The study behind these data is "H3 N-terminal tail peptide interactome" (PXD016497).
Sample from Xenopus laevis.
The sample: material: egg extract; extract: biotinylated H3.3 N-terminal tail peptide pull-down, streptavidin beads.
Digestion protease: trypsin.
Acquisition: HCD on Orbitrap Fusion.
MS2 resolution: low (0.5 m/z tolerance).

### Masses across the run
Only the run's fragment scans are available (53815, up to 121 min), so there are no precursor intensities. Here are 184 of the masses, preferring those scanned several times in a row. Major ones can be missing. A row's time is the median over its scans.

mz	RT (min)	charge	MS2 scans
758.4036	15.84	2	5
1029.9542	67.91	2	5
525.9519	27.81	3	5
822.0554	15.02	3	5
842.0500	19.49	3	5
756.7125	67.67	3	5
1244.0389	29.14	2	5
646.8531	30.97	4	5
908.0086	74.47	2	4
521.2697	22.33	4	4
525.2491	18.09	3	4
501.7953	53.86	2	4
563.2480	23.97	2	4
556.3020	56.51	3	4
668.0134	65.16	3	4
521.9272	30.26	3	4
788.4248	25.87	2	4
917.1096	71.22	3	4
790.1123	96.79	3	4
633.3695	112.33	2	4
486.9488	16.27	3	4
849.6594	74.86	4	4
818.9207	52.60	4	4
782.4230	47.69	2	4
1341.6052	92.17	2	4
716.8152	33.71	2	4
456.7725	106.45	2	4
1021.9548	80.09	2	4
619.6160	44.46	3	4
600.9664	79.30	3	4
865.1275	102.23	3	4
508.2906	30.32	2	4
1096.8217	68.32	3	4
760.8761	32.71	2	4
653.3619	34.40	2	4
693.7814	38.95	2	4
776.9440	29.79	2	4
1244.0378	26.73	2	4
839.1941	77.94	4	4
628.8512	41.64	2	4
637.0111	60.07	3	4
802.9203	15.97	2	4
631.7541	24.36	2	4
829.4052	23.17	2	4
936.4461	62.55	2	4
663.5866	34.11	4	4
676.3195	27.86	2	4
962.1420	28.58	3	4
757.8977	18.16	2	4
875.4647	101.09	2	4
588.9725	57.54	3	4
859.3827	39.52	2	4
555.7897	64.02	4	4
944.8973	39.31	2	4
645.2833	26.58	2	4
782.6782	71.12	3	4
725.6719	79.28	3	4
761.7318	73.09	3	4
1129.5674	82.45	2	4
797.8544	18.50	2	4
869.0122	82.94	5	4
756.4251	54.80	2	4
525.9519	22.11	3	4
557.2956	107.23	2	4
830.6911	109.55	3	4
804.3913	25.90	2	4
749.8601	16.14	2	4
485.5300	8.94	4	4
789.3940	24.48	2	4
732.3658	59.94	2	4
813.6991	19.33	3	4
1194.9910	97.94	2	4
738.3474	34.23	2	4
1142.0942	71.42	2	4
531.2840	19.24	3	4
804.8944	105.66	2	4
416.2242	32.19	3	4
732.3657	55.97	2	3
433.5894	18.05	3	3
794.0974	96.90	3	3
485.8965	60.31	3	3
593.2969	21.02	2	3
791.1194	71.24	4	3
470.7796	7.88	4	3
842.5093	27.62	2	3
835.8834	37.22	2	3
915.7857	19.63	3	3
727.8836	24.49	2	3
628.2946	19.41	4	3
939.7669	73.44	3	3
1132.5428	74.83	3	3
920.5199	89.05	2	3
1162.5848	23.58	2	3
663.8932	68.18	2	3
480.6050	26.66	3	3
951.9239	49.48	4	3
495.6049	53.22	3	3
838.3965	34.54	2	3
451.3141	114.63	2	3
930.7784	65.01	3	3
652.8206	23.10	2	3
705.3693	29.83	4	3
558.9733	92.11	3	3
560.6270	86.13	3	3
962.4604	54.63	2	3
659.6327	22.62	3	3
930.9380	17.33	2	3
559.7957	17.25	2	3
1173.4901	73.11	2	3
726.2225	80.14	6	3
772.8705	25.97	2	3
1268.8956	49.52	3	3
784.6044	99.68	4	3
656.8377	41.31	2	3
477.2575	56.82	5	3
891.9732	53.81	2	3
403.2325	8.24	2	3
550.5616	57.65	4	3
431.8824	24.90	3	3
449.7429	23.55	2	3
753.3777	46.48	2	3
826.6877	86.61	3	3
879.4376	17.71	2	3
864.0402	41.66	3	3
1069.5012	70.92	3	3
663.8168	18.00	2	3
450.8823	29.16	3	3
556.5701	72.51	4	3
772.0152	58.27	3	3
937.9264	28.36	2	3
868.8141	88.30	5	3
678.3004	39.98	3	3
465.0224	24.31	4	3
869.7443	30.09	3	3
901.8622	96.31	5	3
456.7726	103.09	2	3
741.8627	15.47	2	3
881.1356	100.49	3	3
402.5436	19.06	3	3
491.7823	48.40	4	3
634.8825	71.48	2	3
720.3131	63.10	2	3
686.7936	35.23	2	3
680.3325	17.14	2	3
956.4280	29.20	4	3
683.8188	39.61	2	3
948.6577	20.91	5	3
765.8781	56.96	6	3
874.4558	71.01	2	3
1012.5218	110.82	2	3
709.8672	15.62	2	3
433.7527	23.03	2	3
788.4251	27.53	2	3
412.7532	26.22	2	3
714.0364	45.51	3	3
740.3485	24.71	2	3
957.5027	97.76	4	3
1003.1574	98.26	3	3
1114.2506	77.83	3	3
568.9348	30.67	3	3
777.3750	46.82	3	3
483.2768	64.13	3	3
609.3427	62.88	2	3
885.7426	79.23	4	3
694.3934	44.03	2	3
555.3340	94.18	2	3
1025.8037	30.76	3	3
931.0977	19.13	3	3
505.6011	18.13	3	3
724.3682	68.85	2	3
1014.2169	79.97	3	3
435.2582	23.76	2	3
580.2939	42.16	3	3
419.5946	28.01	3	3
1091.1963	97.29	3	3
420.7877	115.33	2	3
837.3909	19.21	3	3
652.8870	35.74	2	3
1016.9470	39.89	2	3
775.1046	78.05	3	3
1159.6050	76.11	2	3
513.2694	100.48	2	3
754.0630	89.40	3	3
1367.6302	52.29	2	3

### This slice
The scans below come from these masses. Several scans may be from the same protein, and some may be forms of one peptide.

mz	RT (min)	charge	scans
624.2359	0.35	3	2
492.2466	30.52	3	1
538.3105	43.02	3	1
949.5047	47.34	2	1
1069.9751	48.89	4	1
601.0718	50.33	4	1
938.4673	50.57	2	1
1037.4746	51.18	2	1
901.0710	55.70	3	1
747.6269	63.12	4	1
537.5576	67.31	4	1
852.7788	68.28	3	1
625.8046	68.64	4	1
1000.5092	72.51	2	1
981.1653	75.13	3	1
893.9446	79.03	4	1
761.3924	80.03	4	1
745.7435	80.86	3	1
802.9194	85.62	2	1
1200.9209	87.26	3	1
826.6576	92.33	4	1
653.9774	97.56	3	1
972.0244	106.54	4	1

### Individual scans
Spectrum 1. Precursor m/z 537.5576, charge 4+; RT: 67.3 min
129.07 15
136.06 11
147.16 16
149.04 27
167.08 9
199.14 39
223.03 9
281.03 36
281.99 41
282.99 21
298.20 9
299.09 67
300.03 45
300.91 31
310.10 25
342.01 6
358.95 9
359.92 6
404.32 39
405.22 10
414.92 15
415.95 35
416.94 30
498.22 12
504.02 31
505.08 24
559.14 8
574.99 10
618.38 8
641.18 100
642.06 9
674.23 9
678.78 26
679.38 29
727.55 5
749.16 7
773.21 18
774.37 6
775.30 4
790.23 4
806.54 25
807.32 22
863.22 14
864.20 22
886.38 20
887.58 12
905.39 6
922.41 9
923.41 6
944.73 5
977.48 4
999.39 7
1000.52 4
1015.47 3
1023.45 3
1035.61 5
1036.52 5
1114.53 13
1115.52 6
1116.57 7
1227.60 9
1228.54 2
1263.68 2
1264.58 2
Explained peaks: [(147.16, "y1"), (310.10, "y2"), (404.32, "y6 2+"), (922.41, "y7"), (1035.61, "y8"), (574.99, "y9 2+"), (1263.68, "y10"), (498.22, "y12 3+"), (641.18, "y16 3+"), (678.78, "y17 3+"), (999.39, "b9"), (727.55, "b13 2+"), (129.07, "y1-H2O"), (905.39, "y7-NH3"), (199.14, "a2"), (298.20, "a3"), (136.06, "Y immonium"), (923.41, "y7 isotope"), (1000.52, "b9 isotope")]
Ranked matches:
1) ILVSRSEVDLLDIRVEYK: 99%
Protein: Annexin (anxa11.S, Q641H0)

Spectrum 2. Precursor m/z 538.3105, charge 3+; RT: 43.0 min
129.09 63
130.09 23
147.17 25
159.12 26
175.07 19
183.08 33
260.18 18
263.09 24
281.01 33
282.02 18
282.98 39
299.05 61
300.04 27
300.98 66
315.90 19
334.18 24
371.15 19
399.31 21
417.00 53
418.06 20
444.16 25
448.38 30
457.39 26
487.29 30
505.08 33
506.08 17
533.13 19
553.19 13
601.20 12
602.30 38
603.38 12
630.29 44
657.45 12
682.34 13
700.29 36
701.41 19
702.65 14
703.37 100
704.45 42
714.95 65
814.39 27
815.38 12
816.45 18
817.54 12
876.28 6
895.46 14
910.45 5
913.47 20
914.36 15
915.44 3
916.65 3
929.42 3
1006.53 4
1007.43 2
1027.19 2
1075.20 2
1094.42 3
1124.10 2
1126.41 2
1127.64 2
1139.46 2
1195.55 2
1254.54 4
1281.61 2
Explained peaks: [(147.17, "y1"), (260.18, "y2"), (487.29, "y4"), (602.30, "y5"), (703.37, "y6"), (816.45, "y7"), (913.47, "y8"), (457.39, "y8 2+"), (371.15, "b3"), (700.29, "b6"), (399.31, "b7 2+"), (910.45, "b8"), (129.09, "y1-H2O"), (895.46, "y8-H2O"), (448.38, "y8-H2O 2+"), (682.34, "b6-H2O"), (603.38, "y5 isotope"), (701.41, "b6 isotope"), (704.45, "y6 isotope"), (817.54, "y7 isotope"), (914.36, "y8 isotope")]
Ranked matches:
1) LKEVTEPLTDVQIK: 99%
Protein: Symplekin (sympk, Q7ZYV9)

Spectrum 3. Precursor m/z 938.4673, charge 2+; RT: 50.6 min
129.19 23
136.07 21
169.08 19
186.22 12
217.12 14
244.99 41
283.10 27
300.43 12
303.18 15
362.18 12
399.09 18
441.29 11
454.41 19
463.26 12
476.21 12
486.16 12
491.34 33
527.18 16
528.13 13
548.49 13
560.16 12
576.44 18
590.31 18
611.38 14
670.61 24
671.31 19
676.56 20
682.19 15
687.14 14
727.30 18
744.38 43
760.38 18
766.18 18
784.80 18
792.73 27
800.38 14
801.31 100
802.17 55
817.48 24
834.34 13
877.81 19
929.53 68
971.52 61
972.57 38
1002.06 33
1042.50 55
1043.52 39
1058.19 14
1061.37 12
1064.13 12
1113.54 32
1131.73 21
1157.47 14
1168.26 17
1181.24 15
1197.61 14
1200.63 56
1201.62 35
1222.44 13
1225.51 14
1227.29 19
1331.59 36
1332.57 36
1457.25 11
Explained peaks: [(362.18, "y3"), (491.34, "y4"), (590.31, "y5"), (744.38, "y7"), (801.31, "y8"), (971.52, "y10"), (486.16, "y10 2+"), (1042.50, "y11"), (1113.54, "y12"), (1200.63, "y13"), (1331.59, "y14"), (244.99, "b2"), (834.34, "b8"), (727.30, "y7-NH3"), (399.09, "b4-H2O"), (527.18, "b5-H2O"), (217.12, "a2 or y2-NH3"), (929.53, "precursor-H2O 2+"), (802.17, "y8 isotope"), (972.57, "y10 isotope"), (1043.52, "y11 isotope"), (1201.62, "y13 isotope"), (1332.57, "y14 isotope")]
Ranked matches:
1) LMATQMSAAGIGPGVEQSK: 99%
Protein: Symplekin (sympk, Q7ZYV9)

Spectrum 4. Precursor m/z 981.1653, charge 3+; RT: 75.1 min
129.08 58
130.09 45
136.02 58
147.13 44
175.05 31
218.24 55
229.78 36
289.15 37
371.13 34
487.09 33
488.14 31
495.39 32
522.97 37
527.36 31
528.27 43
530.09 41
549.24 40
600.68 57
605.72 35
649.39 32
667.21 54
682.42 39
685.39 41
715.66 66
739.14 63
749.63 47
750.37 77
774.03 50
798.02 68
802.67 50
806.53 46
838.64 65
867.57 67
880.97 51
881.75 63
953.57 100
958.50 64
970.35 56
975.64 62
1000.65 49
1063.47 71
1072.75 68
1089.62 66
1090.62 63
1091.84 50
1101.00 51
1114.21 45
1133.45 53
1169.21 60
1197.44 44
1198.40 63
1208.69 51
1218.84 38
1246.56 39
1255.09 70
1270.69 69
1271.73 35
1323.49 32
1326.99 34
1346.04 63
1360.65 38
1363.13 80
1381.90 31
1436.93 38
Explained peaks: [(147.13, "y1"), (218.24, "y2"), (289.15, "y3"), (549.24, "y5"), (1089.62, "y9"), (806.53, "b14 2+"), (1000.65, "b17 2+"), (1133.45, "b19 2+"), (1197.44, "b20 2+"), (1270.69, "b21 2+"), (1363.13, "b23 2+")]
Ranked matches:
1) (ac)-MLSRPKPGESEEDLLQFQHQFLAAK: 98%
Protein: RNA polymerase II-associated protein 1 (XELAEV_18041091mg, A0A974C1H2)

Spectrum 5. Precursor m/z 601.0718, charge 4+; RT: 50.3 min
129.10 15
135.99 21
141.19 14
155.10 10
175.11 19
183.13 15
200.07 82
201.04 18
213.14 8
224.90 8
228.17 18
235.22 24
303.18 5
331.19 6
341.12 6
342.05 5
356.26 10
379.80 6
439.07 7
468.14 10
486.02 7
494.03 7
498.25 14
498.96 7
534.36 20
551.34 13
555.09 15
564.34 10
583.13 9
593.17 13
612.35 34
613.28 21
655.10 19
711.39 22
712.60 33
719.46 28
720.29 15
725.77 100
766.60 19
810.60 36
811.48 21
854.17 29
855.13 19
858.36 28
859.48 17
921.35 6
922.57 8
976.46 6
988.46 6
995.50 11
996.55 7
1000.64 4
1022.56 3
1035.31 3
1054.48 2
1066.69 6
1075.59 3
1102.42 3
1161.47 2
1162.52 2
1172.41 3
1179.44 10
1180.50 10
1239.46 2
Explained peaks: [(175.11, "y1"), (303.18, "y2"), (612.35, "y5"), (711.39, "y6"), (356.26, "y6 2+"), (858.36, "y7"), (995.50, "y8"), (1066.69, "y9"), (655.10, "y11 2+"), (712.60, "y12 2+"), (810.60, "y14 2+"), (854.17, "y15 2+"), (922.57, "y16 2+"), (725.77, "y19 3+"), (228.17, "b2"), (1000.64, "b18 2+"), (200.07, "a2"), (498.25, "y4-NH3 or y8 2+"), (859.48, "y7 isotope"), (996.55, "y8 isotope")]
Ranked matches:
1) NISNEHSPVDLEAHFVPLVKR: 99%
Protein: Uncharacterized protein (XELAEV_18035488mg, A0A974CG04)

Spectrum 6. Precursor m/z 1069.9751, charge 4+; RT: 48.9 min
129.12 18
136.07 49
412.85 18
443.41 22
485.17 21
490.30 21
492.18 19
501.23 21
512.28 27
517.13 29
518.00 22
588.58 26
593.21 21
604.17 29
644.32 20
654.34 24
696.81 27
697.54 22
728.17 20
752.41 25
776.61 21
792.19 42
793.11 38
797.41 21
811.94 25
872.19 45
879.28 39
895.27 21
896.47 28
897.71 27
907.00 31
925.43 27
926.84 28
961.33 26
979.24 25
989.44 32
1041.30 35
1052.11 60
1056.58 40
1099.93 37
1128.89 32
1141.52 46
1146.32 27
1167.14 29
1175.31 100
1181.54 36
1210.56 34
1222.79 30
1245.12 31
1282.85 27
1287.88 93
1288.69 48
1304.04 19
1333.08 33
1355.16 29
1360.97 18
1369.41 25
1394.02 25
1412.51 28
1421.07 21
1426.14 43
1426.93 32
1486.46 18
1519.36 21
Explained peaks: [(517.13, "y5"), (604.17, "y6"), (792.19, "y8"), (879.28, "y9"), (1210.56, "y12"), (512.28, "b5"), (872.19, "b9"), (989.44, "b19 2+"), (1175.31, "b22 2+"), (1287.88, "b24 2+"), (1369.41, "b25 2+"), (129.12, "y1-H2O"), (1426.14, "b26 2+ or y14"), (136.07, "Y immonium")]
Ranked matches:
1) TTDGHSSSVQASQEPQTVHLEEPQYLSEDDTSGMSPSGEK selected as M+1: 85%
Protein: RNA polymerase II-associated protein 1 (XELAEV_18041091mg, A0A974C1H2)

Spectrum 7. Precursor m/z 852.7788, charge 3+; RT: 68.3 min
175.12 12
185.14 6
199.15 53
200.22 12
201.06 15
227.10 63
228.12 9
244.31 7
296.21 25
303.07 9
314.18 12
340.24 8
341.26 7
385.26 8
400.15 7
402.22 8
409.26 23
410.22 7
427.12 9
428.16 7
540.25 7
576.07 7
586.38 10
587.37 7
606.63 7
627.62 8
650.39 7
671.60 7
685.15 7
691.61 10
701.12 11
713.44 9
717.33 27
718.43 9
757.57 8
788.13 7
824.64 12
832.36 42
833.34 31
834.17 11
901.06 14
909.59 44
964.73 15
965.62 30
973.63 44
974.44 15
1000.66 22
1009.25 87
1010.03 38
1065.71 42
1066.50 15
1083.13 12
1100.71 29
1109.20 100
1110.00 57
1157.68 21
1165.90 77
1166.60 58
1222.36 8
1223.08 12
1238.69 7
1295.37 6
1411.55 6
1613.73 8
Explained peaks: [(175.12, "y1"), (303.07, "y2"), (402.22, "y3"), (586.38, "y5"), (717.33, "y6"), (832.36, "y7"), (909.59, "y16 2+"), (606.63, "y16 3+"), (973.63, "y17 2+"), (1009.25, "y18 2+"), (1065.71, "y19 2+"), (1109.20, "y20 2+"), (1165.90, "y21 2+"), (1222.36, "y22 2+"), (227.10, "b2"), (340.24, "b3"), (427.12, "b4"), (540.25, "b5"), (385.26, "y3-NH3"), (409.26, "b4-H2O"), (199.15, "a2"), (410.22, "b4-H2O isotope"), (718.43, "y6 isotope")]
Ranked matches:
1) LLISLAQGNRDESNNVDMALVQR: 99%
Protein: Annexin (anxa11.S, Q641H0)

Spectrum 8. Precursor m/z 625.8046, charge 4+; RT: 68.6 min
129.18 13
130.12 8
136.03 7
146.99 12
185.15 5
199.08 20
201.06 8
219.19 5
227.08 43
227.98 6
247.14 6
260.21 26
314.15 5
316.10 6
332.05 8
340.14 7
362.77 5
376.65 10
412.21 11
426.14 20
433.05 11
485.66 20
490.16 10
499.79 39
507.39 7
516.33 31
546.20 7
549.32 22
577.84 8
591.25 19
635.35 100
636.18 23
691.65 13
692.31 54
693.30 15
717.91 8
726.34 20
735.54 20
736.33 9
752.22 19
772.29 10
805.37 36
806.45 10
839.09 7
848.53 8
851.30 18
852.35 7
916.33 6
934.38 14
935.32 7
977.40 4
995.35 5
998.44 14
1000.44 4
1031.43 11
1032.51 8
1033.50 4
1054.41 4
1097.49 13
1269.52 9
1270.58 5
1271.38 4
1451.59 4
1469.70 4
Explained peaks: [(146.99, "y1"), (260.21, "y2"), (490.16, "y4"), (591.25, "y5"), (692.31, "y6"), (805.37, "y7"), (934.38, "y8"), (1031.43, "y9"), (516.33, "y9 2+"), (752.22, "b6"), (376.65, "b6 2+"), (851.30, "b7"), (426.14, "b7 2+"), (998.44, "b8"), (499.79, "b8 2+"), (1097.49, "b9"), (549.32, "b9 2+"), (577.84, "b10 2+"), (1269.52, "b11"), (635.35, "b11 2+"), (691.65, "b12 2+"), (1469.70, "b13"), (735.54, "b13 2+"), (848.53, "b15 2+"), (916.33, "y8-H2O"), (199.08, "b2-NH3"), (1451.59, "b13-H2O"), (726.34, "b13-H2O 2+"), (1054.41, "b19-H2O 2+"), (693.30, "y6 isotope"), (806.45, "y7 isotope"), (852.35, "b7 isotope"), (935.32, "y8 isotope"), (1032.51, "y9 isotope"), (1270.58, "b11 isotope")]
Ranked matches:
1) SQDHFHVFVGDLSPEITTDDIK: 99%
Protein: a variant or close relative of RRM domain-containing protein (XELAEV_18020360mg, A0A974HQY0)

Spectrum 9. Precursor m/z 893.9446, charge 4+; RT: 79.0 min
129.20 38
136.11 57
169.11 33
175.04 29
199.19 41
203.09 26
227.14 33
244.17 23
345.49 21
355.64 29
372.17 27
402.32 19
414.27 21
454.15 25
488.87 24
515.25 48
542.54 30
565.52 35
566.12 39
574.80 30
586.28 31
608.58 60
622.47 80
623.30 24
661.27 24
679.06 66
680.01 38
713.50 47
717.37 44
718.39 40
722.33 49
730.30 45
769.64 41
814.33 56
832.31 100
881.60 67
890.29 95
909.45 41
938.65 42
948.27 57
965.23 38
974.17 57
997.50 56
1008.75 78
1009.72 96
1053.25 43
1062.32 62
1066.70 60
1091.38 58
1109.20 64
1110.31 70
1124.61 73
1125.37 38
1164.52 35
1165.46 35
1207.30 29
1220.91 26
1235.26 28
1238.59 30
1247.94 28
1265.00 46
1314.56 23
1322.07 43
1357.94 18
Against scan 7, this peptide measures about 1016.43 Da heavier. Recurring here: scan 7's y3, y5, y6, y7, y16 2+, y18 2+, y20 2+ and y21 2+.
Explained peaks: [(175.04, "y1"), (402.32, "y3"), (515.25, "y4"), (586.28, "y5"), (717.37, "y6"), (832.31, "y7"), (909.45, "y16 2+"), (1008.75, "y18 2+"), (1109.20, "y20 2+"), (1165.46, "y21 2+"), (203.09, "b2"), (622.47, "b11 2+"), (679.06, "b12 2+"), (722.33, "b13 2+"), (1164.52, "b21 2+"), (1207.30, "b22 2+"), (1265.00, "b23 2+"), (1322.07, "b24 2+")]
Ranked matches:
1) SDTSGHFERLLISLAQGNRDESNNVDMALVQR: 99%
Protein: Annexin (anxa11.S, Q641H0)

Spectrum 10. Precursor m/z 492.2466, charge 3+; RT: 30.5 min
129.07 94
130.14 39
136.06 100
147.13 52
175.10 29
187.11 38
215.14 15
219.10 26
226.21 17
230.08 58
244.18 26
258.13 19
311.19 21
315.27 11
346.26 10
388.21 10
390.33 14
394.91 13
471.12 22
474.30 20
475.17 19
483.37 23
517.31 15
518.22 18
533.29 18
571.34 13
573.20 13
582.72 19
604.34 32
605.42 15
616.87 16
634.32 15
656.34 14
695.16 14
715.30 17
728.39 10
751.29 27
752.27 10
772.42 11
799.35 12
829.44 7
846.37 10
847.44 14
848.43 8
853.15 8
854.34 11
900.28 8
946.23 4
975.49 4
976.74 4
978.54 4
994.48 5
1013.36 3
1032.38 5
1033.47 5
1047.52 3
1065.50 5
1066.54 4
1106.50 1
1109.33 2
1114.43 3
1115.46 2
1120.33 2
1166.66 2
Explained peaks: [(147.13, "y1"), (388.21, "y3"), (517.31, "y4"), (604.34, "y5"), (751.29, "y6"), (994.48, "y8"), (1065.50, "y9"), (533.29, "y9 2+"), (582.72, "y10 2+"), (311.19, "b2"), (129.07, "y1-H2O"), (258.13, "y2-NH3"), (1047.52, "y9-H2O"), (136.06, "Y immonium"), (605.42, "y5 isotope"), (752.27, "y6 isotope"), (1066.54, "y9 isotope")]
Ranked matches:
1) YM(ox)VADKFSELQK: 99%
Protein: Uncharacterized protein (XELAEV_18035488mg, A0A974CG04)

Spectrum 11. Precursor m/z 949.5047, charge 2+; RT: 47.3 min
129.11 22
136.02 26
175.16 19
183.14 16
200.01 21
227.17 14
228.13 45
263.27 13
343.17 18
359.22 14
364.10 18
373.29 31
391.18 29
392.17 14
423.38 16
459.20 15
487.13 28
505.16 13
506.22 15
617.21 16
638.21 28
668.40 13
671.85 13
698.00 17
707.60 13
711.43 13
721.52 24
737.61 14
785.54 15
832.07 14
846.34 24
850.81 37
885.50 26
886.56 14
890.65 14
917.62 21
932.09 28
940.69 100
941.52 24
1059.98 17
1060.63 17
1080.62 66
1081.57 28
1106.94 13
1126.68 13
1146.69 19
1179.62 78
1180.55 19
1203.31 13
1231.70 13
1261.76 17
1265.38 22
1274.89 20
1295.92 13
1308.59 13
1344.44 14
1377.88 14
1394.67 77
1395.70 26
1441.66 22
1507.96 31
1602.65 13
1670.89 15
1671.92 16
Explained peaks: [(175.16, "y1"), (359.22, "y3"), (506.22, "y4"), (1080.62, "y9"), (1179.62, "y10"), (1394.67, "y12"), (698.00, "y12 2+"), (1507.96, "y13"), (1670.89, "y14"), (885.50, "y15 2+"), (228.13, "b2"), (391.18, "b3"), (373.29, "b3-H2O"), (200.01, "a2"), (940.69, "precursor-H2O 2+"), (136.02, "Y immonium"), (1081.57, "y9 isotope"), (1180.55, "y10 isotope"), (1395.70, "y12 isotope"), (1671.92, "y14 isotope")]
Ranked matches:
1) QVYISQVSTEKEFLAR: 99%
Protein: Protein transport protein Sec31A (sec31b.L, A0A8J1L4K5)

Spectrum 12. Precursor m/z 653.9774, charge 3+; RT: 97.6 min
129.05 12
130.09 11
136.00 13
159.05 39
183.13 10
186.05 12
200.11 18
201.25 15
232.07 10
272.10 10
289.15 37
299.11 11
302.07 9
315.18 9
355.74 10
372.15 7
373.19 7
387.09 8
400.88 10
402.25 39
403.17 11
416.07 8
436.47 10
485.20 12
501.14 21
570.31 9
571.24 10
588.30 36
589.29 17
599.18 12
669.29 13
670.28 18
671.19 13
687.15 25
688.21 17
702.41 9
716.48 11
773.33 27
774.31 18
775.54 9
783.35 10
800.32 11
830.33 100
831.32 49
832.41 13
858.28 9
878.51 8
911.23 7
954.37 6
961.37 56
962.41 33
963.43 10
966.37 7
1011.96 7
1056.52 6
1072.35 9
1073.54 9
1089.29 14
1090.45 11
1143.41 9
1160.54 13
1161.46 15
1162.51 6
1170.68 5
Explained peaks: [(232.07, "y2"), (289.15, "y3"), (402.25, "y4"), (588.30, "y5"), (773.33, "y7"), (387.09, "y7 2+"), (830.33, "y8"), (961.37, "y9"), (1160.54, "y11"), (302.07, "b2"), (373.19, "b3"), (687.15, "b6"), (800.32, "b7"), (272.10, "y3-NH3"), (570.31, "y5-H2O"), (571.24, "y5-NH3"), (878.51, "y17-H2O 2+"), (599.18, "b5-NH3"), (669.29, "b6-H2O"), (783.35, "b7-NH3"), (159.05, "W immonium"), (403.17, "y4 isotope"), (589.29, "y5 isotope"), (831.32, "y8 isotope"), (962.41, "y9 isotope")]
Ranked matches:
1) WDAENAIAQMGGQWLGGR: 99%
Protein: RRM domain-containing protein (XELAEV_18020360mg, A0A974HQY0)

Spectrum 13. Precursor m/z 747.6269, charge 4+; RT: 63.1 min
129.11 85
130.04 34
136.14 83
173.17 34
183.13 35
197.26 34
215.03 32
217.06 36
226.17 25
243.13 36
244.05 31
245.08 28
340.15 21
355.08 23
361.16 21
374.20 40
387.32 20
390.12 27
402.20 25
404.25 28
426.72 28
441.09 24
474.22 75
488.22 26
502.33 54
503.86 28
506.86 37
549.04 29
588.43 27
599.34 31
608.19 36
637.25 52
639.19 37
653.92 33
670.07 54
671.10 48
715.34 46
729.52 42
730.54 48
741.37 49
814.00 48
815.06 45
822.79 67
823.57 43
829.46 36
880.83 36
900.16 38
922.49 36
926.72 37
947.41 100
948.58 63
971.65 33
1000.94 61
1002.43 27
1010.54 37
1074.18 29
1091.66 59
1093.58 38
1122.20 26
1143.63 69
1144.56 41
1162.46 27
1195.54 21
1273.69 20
Explained peaks: [(374.20, "y3"), (608.19, "y5"), (947.41, "y8"), (1143.63, "y10"), (822.79, "y15 2+"), (549.04, "y15 3+"), (340.15, "b3"), (971.65, "b19 2+"), (243.13, "y2-H2O"), (948.58, "y8 isotope"), (1144.56, "y10 isotope")]
Ranked matches:
1) MHAGQLMTVSSSLPFEGAPVPQNPHLKN: 90%
Protein: 3'-5' exoribonuclease 1 (XELAEV_18000136mg, A0A974BR06)

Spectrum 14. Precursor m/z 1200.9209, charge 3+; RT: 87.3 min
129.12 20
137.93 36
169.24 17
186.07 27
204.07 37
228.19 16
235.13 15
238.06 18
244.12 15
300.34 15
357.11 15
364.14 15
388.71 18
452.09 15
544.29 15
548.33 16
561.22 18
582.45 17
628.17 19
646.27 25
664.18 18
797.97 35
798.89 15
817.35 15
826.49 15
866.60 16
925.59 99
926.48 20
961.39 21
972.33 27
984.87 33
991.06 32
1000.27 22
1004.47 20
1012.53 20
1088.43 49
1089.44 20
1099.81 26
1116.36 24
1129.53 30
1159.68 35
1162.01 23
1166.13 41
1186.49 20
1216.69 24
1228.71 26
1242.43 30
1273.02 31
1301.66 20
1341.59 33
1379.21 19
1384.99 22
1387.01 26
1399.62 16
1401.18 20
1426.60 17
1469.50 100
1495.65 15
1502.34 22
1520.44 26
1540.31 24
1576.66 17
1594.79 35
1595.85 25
Explained peaks: [(357.11, "y6 2+"), (826.49, "y7"), (1012.53, "y8"), (1228.71, "y10"), (1594.79, "y14"), (797.97, "y14 2+"), (961.39, "y18 2+"), (1162.01, "y22 2+"), (1384.99, "y28 2+"), (1469.50, "y30 2+"), (1540.31, "y32 2+"), (664.18, "b7"), (129.12, "y1-H2O"), (1495.65, "y31-H2O 2+"), (228.19, "b3-H2O"), (646.27, "b7-H2O"), (1379.21, "b30-H2O 2+"), (1341.59, "y11 or y27 2+"), (1595.85, "y14 isotope")]
Ranked matches:
1) GTSFEAAPASGGSASSDTVAPSAPVGLSEWLHQSLTK: 90%
Protein: Electron transfer flavoprotein subunit alpha (etfa.S, Q4QR22)

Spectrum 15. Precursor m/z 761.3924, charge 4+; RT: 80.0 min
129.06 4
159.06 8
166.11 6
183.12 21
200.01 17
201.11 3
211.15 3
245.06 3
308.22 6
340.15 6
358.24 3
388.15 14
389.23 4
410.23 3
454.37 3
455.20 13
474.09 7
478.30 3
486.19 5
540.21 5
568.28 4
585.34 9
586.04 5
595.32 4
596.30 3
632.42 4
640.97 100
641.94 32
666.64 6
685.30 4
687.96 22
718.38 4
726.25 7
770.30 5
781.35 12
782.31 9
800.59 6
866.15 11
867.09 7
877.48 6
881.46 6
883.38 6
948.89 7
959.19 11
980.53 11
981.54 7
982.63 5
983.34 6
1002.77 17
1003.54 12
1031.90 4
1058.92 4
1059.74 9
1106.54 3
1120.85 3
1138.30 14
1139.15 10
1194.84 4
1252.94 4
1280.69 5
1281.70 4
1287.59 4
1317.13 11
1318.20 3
Explained peaks: [(388.15, "y4"), (770.30, "y8"), (883.38, "y9"), (866.15, "y16 2+"), (959.19, "y17 2+"), (1002.77, "y18 2+"), (1138.30, "y21 2+"), (1194.84, "y22 2+"), (1317.13, "y24 2+"), (200.01, "b2"), (410.23, "b4"), (129.06, "y1-H2O"), (183.12, "b2-NH3"), (159.06, "W immonium"), (389.23, "y4 isotope")]
Ranked matches:
1) AQPIEDISAISWNQQVQHILSSAHPSGK selected as M+1: 90%
Protein: Protein transport protein Sec31A (sec31b.L, A0A8J1L4K5)

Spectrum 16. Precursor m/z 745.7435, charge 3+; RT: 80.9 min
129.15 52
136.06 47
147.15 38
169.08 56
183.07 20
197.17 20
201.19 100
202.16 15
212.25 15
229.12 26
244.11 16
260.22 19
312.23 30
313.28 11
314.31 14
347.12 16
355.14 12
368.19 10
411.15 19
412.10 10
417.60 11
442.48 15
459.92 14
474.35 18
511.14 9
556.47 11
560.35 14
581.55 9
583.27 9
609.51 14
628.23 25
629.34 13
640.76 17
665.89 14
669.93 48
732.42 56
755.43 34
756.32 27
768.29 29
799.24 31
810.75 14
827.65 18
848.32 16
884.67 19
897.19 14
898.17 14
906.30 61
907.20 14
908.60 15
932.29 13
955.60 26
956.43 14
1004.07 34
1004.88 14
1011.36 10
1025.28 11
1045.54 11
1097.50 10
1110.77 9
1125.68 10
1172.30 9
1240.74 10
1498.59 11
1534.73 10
Explained peaks: [(147.15, "y1"), (260.22, "y2"), (755.43, "y7"), (442.48, "y8 2+"), (1110.77, "y10"), (799.24, "y14 2+"), (848.32, "y15 2+"), (906.30, "y16 2+"), (955.60, "y17 2+"), (1004.07, "y18 2+"), (669.93, "y18 3+"), (229.12, "b2"), (1125.68, "b10"), (1045.54, "b19 2+"), (129.15, "y1-H2O"), (897.19, "y16-H2O 2+"), (201.19, "a2")]
Ranked matches:
1) DIPVDVVEEENIKPEGLVIK: 99%
Protein: Symplekin (sympk, Q7ZYV9)

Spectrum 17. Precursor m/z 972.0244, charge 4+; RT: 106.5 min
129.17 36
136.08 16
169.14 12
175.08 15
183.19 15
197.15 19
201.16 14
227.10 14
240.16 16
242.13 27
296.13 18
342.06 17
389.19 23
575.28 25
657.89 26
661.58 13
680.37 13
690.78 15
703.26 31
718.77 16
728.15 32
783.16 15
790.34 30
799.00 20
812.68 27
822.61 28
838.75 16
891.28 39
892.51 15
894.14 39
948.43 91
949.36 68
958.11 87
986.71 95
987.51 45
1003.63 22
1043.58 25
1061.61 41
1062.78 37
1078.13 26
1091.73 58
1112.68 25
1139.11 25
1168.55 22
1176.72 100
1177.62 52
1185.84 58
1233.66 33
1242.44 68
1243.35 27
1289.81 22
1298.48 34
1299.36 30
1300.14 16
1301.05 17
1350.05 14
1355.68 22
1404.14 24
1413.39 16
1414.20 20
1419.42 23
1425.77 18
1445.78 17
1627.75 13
Explained peaks: [(175.08, "y1"), (389.19, "y3"), (575.28, "y5"), (703.26, "y6"), (790.34, "y7"), (891.28, "y8"), (948.43, "y9"), (1061.61, "y10"), (1176.72, "y11"), (1413.39, "y26 2+"), (1078.13, "y29 3+"), (242.13, "b2"), (812.68, "b14 2+"), (894.14, "b15 2+"), (986.71, "b17 2+"), (1091.73, "b19 2+"), (728.15, "b19 3+"), (1185.84, "b21 2+"), (1242.44, "b22 2+"), (1298.48, "b23 2+"), (1043.58, "b9-NH3 or y10-H2O"), (1289.81, "y12 or b23-H2O 2+"), (1355.68, "b24 2+ or y25-H2O 2+"), (136.08, "Y immonium"), (949.36, "y9 isotope"), (1177.62, "y11 isotope")]
Ranked matches:
1) LQLLSVLRHPSSYEYQGPISTLLLDLGTSQGEITR: 99%
Protein: Symplekin (sympk, Q7ZYV9)

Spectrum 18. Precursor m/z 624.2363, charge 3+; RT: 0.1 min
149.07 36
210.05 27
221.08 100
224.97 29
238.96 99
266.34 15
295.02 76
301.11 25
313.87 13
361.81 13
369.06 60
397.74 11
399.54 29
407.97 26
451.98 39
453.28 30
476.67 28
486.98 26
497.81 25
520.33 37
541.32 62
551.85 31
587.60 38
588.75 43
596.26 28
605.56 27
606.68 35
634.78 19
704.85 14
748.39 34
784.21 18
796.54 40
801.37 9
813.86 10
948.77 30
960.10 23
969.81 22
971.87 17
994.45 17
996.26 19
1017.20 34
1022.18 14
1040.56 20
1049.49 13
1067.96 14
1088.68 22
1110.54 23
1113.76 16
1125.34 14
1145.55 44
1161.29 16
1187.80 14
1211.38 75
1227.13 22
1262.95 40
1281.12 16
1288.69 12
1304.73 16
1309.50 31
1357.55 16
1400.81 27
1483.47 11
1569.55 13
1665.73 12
Explained peaks: none
Ranked matches: no confident match

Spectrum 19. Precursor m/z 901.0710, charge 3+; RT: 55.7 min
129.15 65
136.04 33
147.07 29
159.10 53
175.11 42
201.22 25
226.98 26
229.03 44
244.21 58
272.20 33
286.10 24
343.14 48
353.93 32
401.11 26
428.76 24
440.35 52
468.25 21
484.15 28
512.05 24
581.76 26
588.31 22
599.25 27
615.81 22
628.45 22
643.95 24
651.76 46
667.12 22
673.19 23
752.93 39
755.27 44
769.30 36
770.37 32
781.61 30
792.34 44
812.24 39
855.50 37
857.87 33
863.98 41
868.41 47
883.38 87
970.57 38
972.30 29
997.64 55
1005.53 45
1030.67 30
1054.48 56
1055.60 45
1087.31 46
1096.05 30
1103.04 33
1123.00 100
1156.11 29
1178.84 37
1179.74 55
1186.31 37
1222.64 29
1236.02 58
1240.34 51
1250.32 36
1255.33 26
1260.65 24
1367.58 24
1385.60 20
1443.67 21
Explained peaks: [(175.11, "y1"), (272.20, "y2"), (343.14, "y3"), (440.35, "y4"), (755.27, "y7"), (883.38, "y9"), (997.64, "y10"), (1054.48, "y11"), (1240.34, "y12"), (863.98, "y17 2+"), (1222.64, "y12-H2O"), (1367.58, "y14-NH3"), (673.19, "b7-H2O"), (1443.67, "b15-H2O"), (147.07, "a2"), (1255.33, "y25-H2O 2+ or b26-H2O 2+"), (159.10, "W immonium"), (1055.60, "y11 isotope")]
Ranked matches:
1) SSSGWGEVGQNEVGSWGNGANSNPAPR: 90%
Protein: Trinucleotide repeat-containing gene 6B protein isoform X1 (tnrc6b.S, A0A8J1KJS1)

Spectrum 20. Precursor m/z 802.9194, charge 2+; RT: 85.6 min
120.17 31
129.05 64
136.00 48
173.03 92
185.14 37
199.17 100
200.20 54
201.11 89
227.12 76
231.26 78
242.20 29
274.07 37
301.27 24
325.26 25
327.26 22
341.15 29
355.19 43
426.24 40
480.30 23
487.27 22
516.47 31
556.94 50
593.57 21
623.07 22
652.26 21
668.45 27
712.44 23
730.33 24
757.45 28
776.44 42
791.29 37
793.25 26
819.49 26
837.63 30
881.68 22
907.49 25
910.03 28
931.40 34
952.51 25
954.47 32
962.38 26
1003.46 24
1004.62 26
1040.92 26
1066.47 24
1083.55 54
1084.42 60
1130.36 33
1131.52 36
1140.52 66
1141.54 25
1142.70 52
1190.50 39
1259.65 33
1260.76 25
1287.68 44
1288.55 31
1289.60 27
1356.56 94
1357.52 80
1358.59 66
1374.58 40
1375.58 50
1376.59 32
Explained peaks: [(231.26, "y2"), (1066.47, "y9"), (227.12, "b2"), (355.19, "b3"), (426.24, "b4"), (791.29, "b7"), (954.47, "b8"), (1083.55, "b9"), (1140.52, "b10"), (1287.68, "b11"), (1374.58, "b12"), (199.17, "a2"), (327.26, "a3"), (120.17, "F immonium"), (136.00, "Y immonium"), (1141.54, "b10 isotope"), (1288.55, "b11 isotope")]
Ranked matches:
1) LIQAIDHYEGFSLV: 99%
Protein: HECT-type E3 ubiquitin transferase (herc4.L, A0A8J1L591)

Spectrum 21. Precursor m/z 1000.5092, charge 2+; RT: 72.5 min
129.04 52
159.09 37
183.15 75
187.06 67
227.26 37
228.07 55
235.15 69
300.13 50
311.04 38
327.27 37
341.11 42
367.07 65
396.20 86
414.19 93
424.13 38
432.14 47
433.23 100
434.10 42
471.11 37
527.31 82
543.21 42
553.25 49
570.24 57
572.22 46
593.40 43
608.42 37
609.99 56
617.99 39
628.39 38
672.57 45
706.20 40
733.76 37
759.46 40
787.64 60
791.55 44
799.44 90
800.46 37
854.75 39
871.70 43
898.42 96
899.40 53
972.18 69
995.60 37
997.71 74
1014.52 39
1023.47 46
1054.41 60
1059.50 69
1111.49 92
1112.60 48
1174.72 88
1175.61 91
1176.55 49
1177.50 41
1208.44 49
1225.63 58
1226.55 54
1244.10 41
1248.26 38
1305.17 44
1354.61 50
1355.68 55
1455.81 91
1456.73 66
Explained peaks: [(433.23, "y4"), (570.24, "y5"), (799.44, "y7"), (898.42, "y8"), (1054.41, "y10"), (1111.49, "y11"), (1225.63, "y12"), (1354.61, "y13"), (1455.81, "y14"), (187.06, "b2"), (432.14, "b5"), (414.19, "b5-H2O"), (159.09, "a2"), (800.46, "y7 isotope"), (899.40, "y8 isotope"), (1112.60, "y11 isotope"), (1226.55, "y12 isotope"), (1456.73, "y14 isotope")]
Ranked matches:
1) SVSSALTENGGVVTQHPLGF: 99%
Protein: Very long-chain specific acyl-CoA dehydrogenase, mitochondrial (acadvl.L, A0A1L8H4A9)

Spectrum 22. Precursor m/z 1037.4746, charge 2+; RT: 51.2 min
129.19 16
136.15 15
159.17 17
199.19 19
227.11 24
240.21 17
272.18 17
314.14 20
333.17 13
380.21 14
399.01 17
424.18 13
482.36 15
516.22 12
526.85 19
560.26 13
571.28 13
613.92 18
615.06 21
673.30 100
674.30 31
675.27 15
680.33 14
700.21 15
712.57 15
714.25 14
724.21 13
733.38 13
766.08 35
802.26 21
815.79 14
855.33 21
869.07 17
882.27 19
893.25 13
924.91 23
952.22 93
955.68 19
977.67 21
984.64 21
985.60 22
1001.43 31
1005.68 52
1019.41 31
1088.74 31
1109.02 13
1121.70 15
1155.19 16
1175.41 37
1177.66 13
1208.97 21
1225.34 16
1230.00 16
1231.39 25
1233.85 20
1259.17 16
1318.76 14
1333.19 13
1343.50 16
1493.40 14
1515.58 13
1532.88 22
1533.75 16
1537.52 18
Explained peaks: [(333.17, "y3"), (673.30, "y6"), (802.26, "y7"), (1001.43, "y10"), (1088.74, "y11"), (1175.41, "y12"), (1532.88, "y15"), (952.22, "y18 2+"), (985.60, "b9"), (855.33, "y8-H2O"), (1515.58, "y15-NH3"), (1537.52, "b16-NH3"), (240.21, "a3"), (159.17, "W immonium"), (674.30, "y6 isotope"), (1533.75, "y15 isotope")]
Ranked matches:
1) AVPSWNNESSGAAEPGWGTR selected as M+1: 85%
Protein: Trinucleotide repeat-containing gene 6B protein isoform X1 (tnrc6b.S, A0A8J1KJS1)

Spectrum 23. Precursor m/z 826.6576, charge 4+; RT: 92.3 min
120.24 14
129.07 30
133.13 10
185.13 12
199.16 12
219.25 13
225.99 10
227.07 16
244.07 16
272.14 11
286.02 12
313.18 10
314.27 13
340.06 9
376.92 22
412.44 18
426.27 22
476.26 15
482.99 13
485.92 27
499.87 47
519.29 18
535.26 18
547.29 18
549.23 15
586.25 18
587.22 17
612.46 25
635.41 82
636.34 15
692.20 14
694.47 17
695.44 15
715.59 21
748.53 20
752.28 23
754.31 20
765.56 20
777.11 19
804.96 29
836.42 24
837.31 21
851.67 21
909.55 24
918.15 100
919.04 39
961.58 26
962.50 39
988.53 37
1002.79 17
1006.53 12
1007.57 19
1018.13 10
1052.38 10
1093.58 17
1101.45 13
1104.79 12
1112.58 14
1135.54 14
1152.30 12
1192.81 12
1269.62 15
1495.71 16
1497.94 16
Explained peaks: [(476.26, "y4"), (547.29, "y5"), (694.47, "y6"), (765.56, "y7"), (836.42, "y8"), (482.99, "y9 2+"), (1192.81, "y11"), (1495.71, "y14"), (804.96, "y15 2+"), (918.15, "y17 2+"), (961.58, "y18 2+"), (1018.13, "y19 2+"), (752.28, "b6"), (376.92, "b6 2+"), (426.27, "b7 2+"), (499.87, "b8 2+"), (549.23, "b9 2+"), (1269.62, "b11"), (635.41, "b11 2+"), (692.20, "b12 2+"), (199.16, "b2-NH3"), (313.18, "b3-H2O"), (748.53, "y14 2+ or y7-NH3"), (851.67, "y24 3+ or b7"), (120.24, "F immonium")]
Ranked matches:
1) SQDHFHVFVGDLSPEISTDDIKAAFAPFGR: 99%
Protein: RRM domain-containing protein (XELAEV_18020360mg, A0A974HQY0)

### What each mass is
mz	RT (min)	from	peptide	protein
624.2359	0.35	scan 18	unassigned	-
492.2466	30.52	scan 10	YM(ox)VADKFSELQK	Uncharacterized protein (A0A974CG04)
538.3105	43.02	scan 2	LKEVTEPLTDVQIK	sympk
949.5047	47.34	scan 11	QVYISQVSTEKEFLAR	sec31b.L
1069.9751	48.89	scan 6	TTDGHSSSVQASQEPQTVHLEEPQYLSEDDTSGMSPSGEK selected as M+1	RNA polymerase II-associated protein 1 (A0A974C1H2)
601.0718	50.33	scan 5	NISNEHSPVDLEAHFVPLVKR	Uncharacterized protein (A0A974CG04)
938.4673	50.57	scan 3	LMATQMSAAGIGPGVEQSK	sympk
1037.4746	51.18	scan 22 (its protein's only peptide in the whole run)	AVPSWNNESSGAAEPGWGTR selected as M+1	tnrc6b.S (rests on one peptide)
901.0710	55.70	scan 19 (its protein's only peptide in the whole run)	SSSGWGEVGQNEVGSWGNGANSNPAPR	tnrc6b.S (rests on one peptide)
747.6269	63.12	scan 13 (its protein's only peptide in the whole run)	MHAGQLMTVSSSLPFEGAPVPQNPHLKN	3'-5' exoribonuclease 1 (A0A974BR06) (rests on one peptide)
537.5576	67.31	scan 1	ILVSRSEVDLLDIRVEYK	anxa11.S
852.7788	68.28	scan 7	LLISLAQGNRDESNNVDMALVQR	anxa11.S
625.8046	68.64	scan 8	SQDHFHVFVGDLSPEITTDDIK	a variant or close relative of RRM domain-containing protein (A0A974HQY0)
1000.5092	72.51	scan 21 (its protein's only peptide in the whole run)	SVSSALTENGGVVTQHPLGF	acadvl.L (rests on one peptide)
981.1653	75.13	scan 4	(ac)-MLSRPKPGESEEDLLQFQHQFLAAK	RNA polymerase II-associated protein 1 (A0A974C1H2)
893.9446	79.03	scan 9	SDTSGHFERLLISLAQGNRDESNNVDMALVQR	anxa11.S
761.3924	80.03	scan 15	AQPIEDISAISWNQQVQHILSSAHPSGK selected as M+1	sec31b.L
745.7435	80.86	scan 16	DIPVDVVEEENIKPEGLVIK	sympk
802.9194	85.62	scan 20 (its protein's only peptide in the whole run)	LIQAIDHYEGFSLV	herc4.L (rests on one peptide)
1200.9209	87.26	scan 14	GTSFEAAPASGGSASSDTVAPSAPVGLSEWLHQSLTK	etfa.S
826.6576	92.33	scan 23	SQDHFHVFVGDLSPEISTDDIKAAFAPFGR	RRM domain-containing protein (A0A974HQY0)
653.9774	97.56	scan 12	WDAENAIAQMGGQWLGGR	RRM domain-containing protein (A0A974HQY0)
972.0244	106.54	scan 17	LQLLSVLRHPSSYEYQGPISTLLLDLGTSQGEITR	sympk

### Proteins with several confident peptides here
- Scans 1, 7 and 9: 3 peptides of Annexin (anxa11.S, Q641H0). These scans cover residues 325-356 and 454-471 of its 502 residues.
- Scans 2, 3, 16 and 17: 4 peptides of Symplekin (sympk, Q7ZYV9). These scans cover residues 293-327, 440-478 and 540-553 of its 1202 residues.
- Scans 4 and 6: 2 peptides of RNA polymerase II-associated protein 1 (XELAEV_18041091mg, A0A974C1H2). These scans cover residues 1-25 and 272-311 of its 1422 residues.
- Scans 5 and 10: 2 peptides of Uncharacterized protein (XELAEV_18035488mg, A0A974CG04). These scans cover residues 186-206 and 333-344 of its 661 residues.
- Scans 8, 12 and 23: 3 peptides of RRM domain-containing protein (XELAEV_18020360mg, A0A974HQY0) or of its close relatives.
- Scans 11 and 15: 2 peptides of Protein transport protein Sec31A (sec31b.L, A0A8J1L4K5). These scans cover residues 164-191 and 424-439 of its 1201 residues.
- Scans 19 and 22: 2 peptides of Trinucleotide repeat-containing gene 6B protein isoform X1 (tnrc6b.S, A0A8J1KJS1). These scans cover residues 767-786 and 825-851 of its 1893 residues.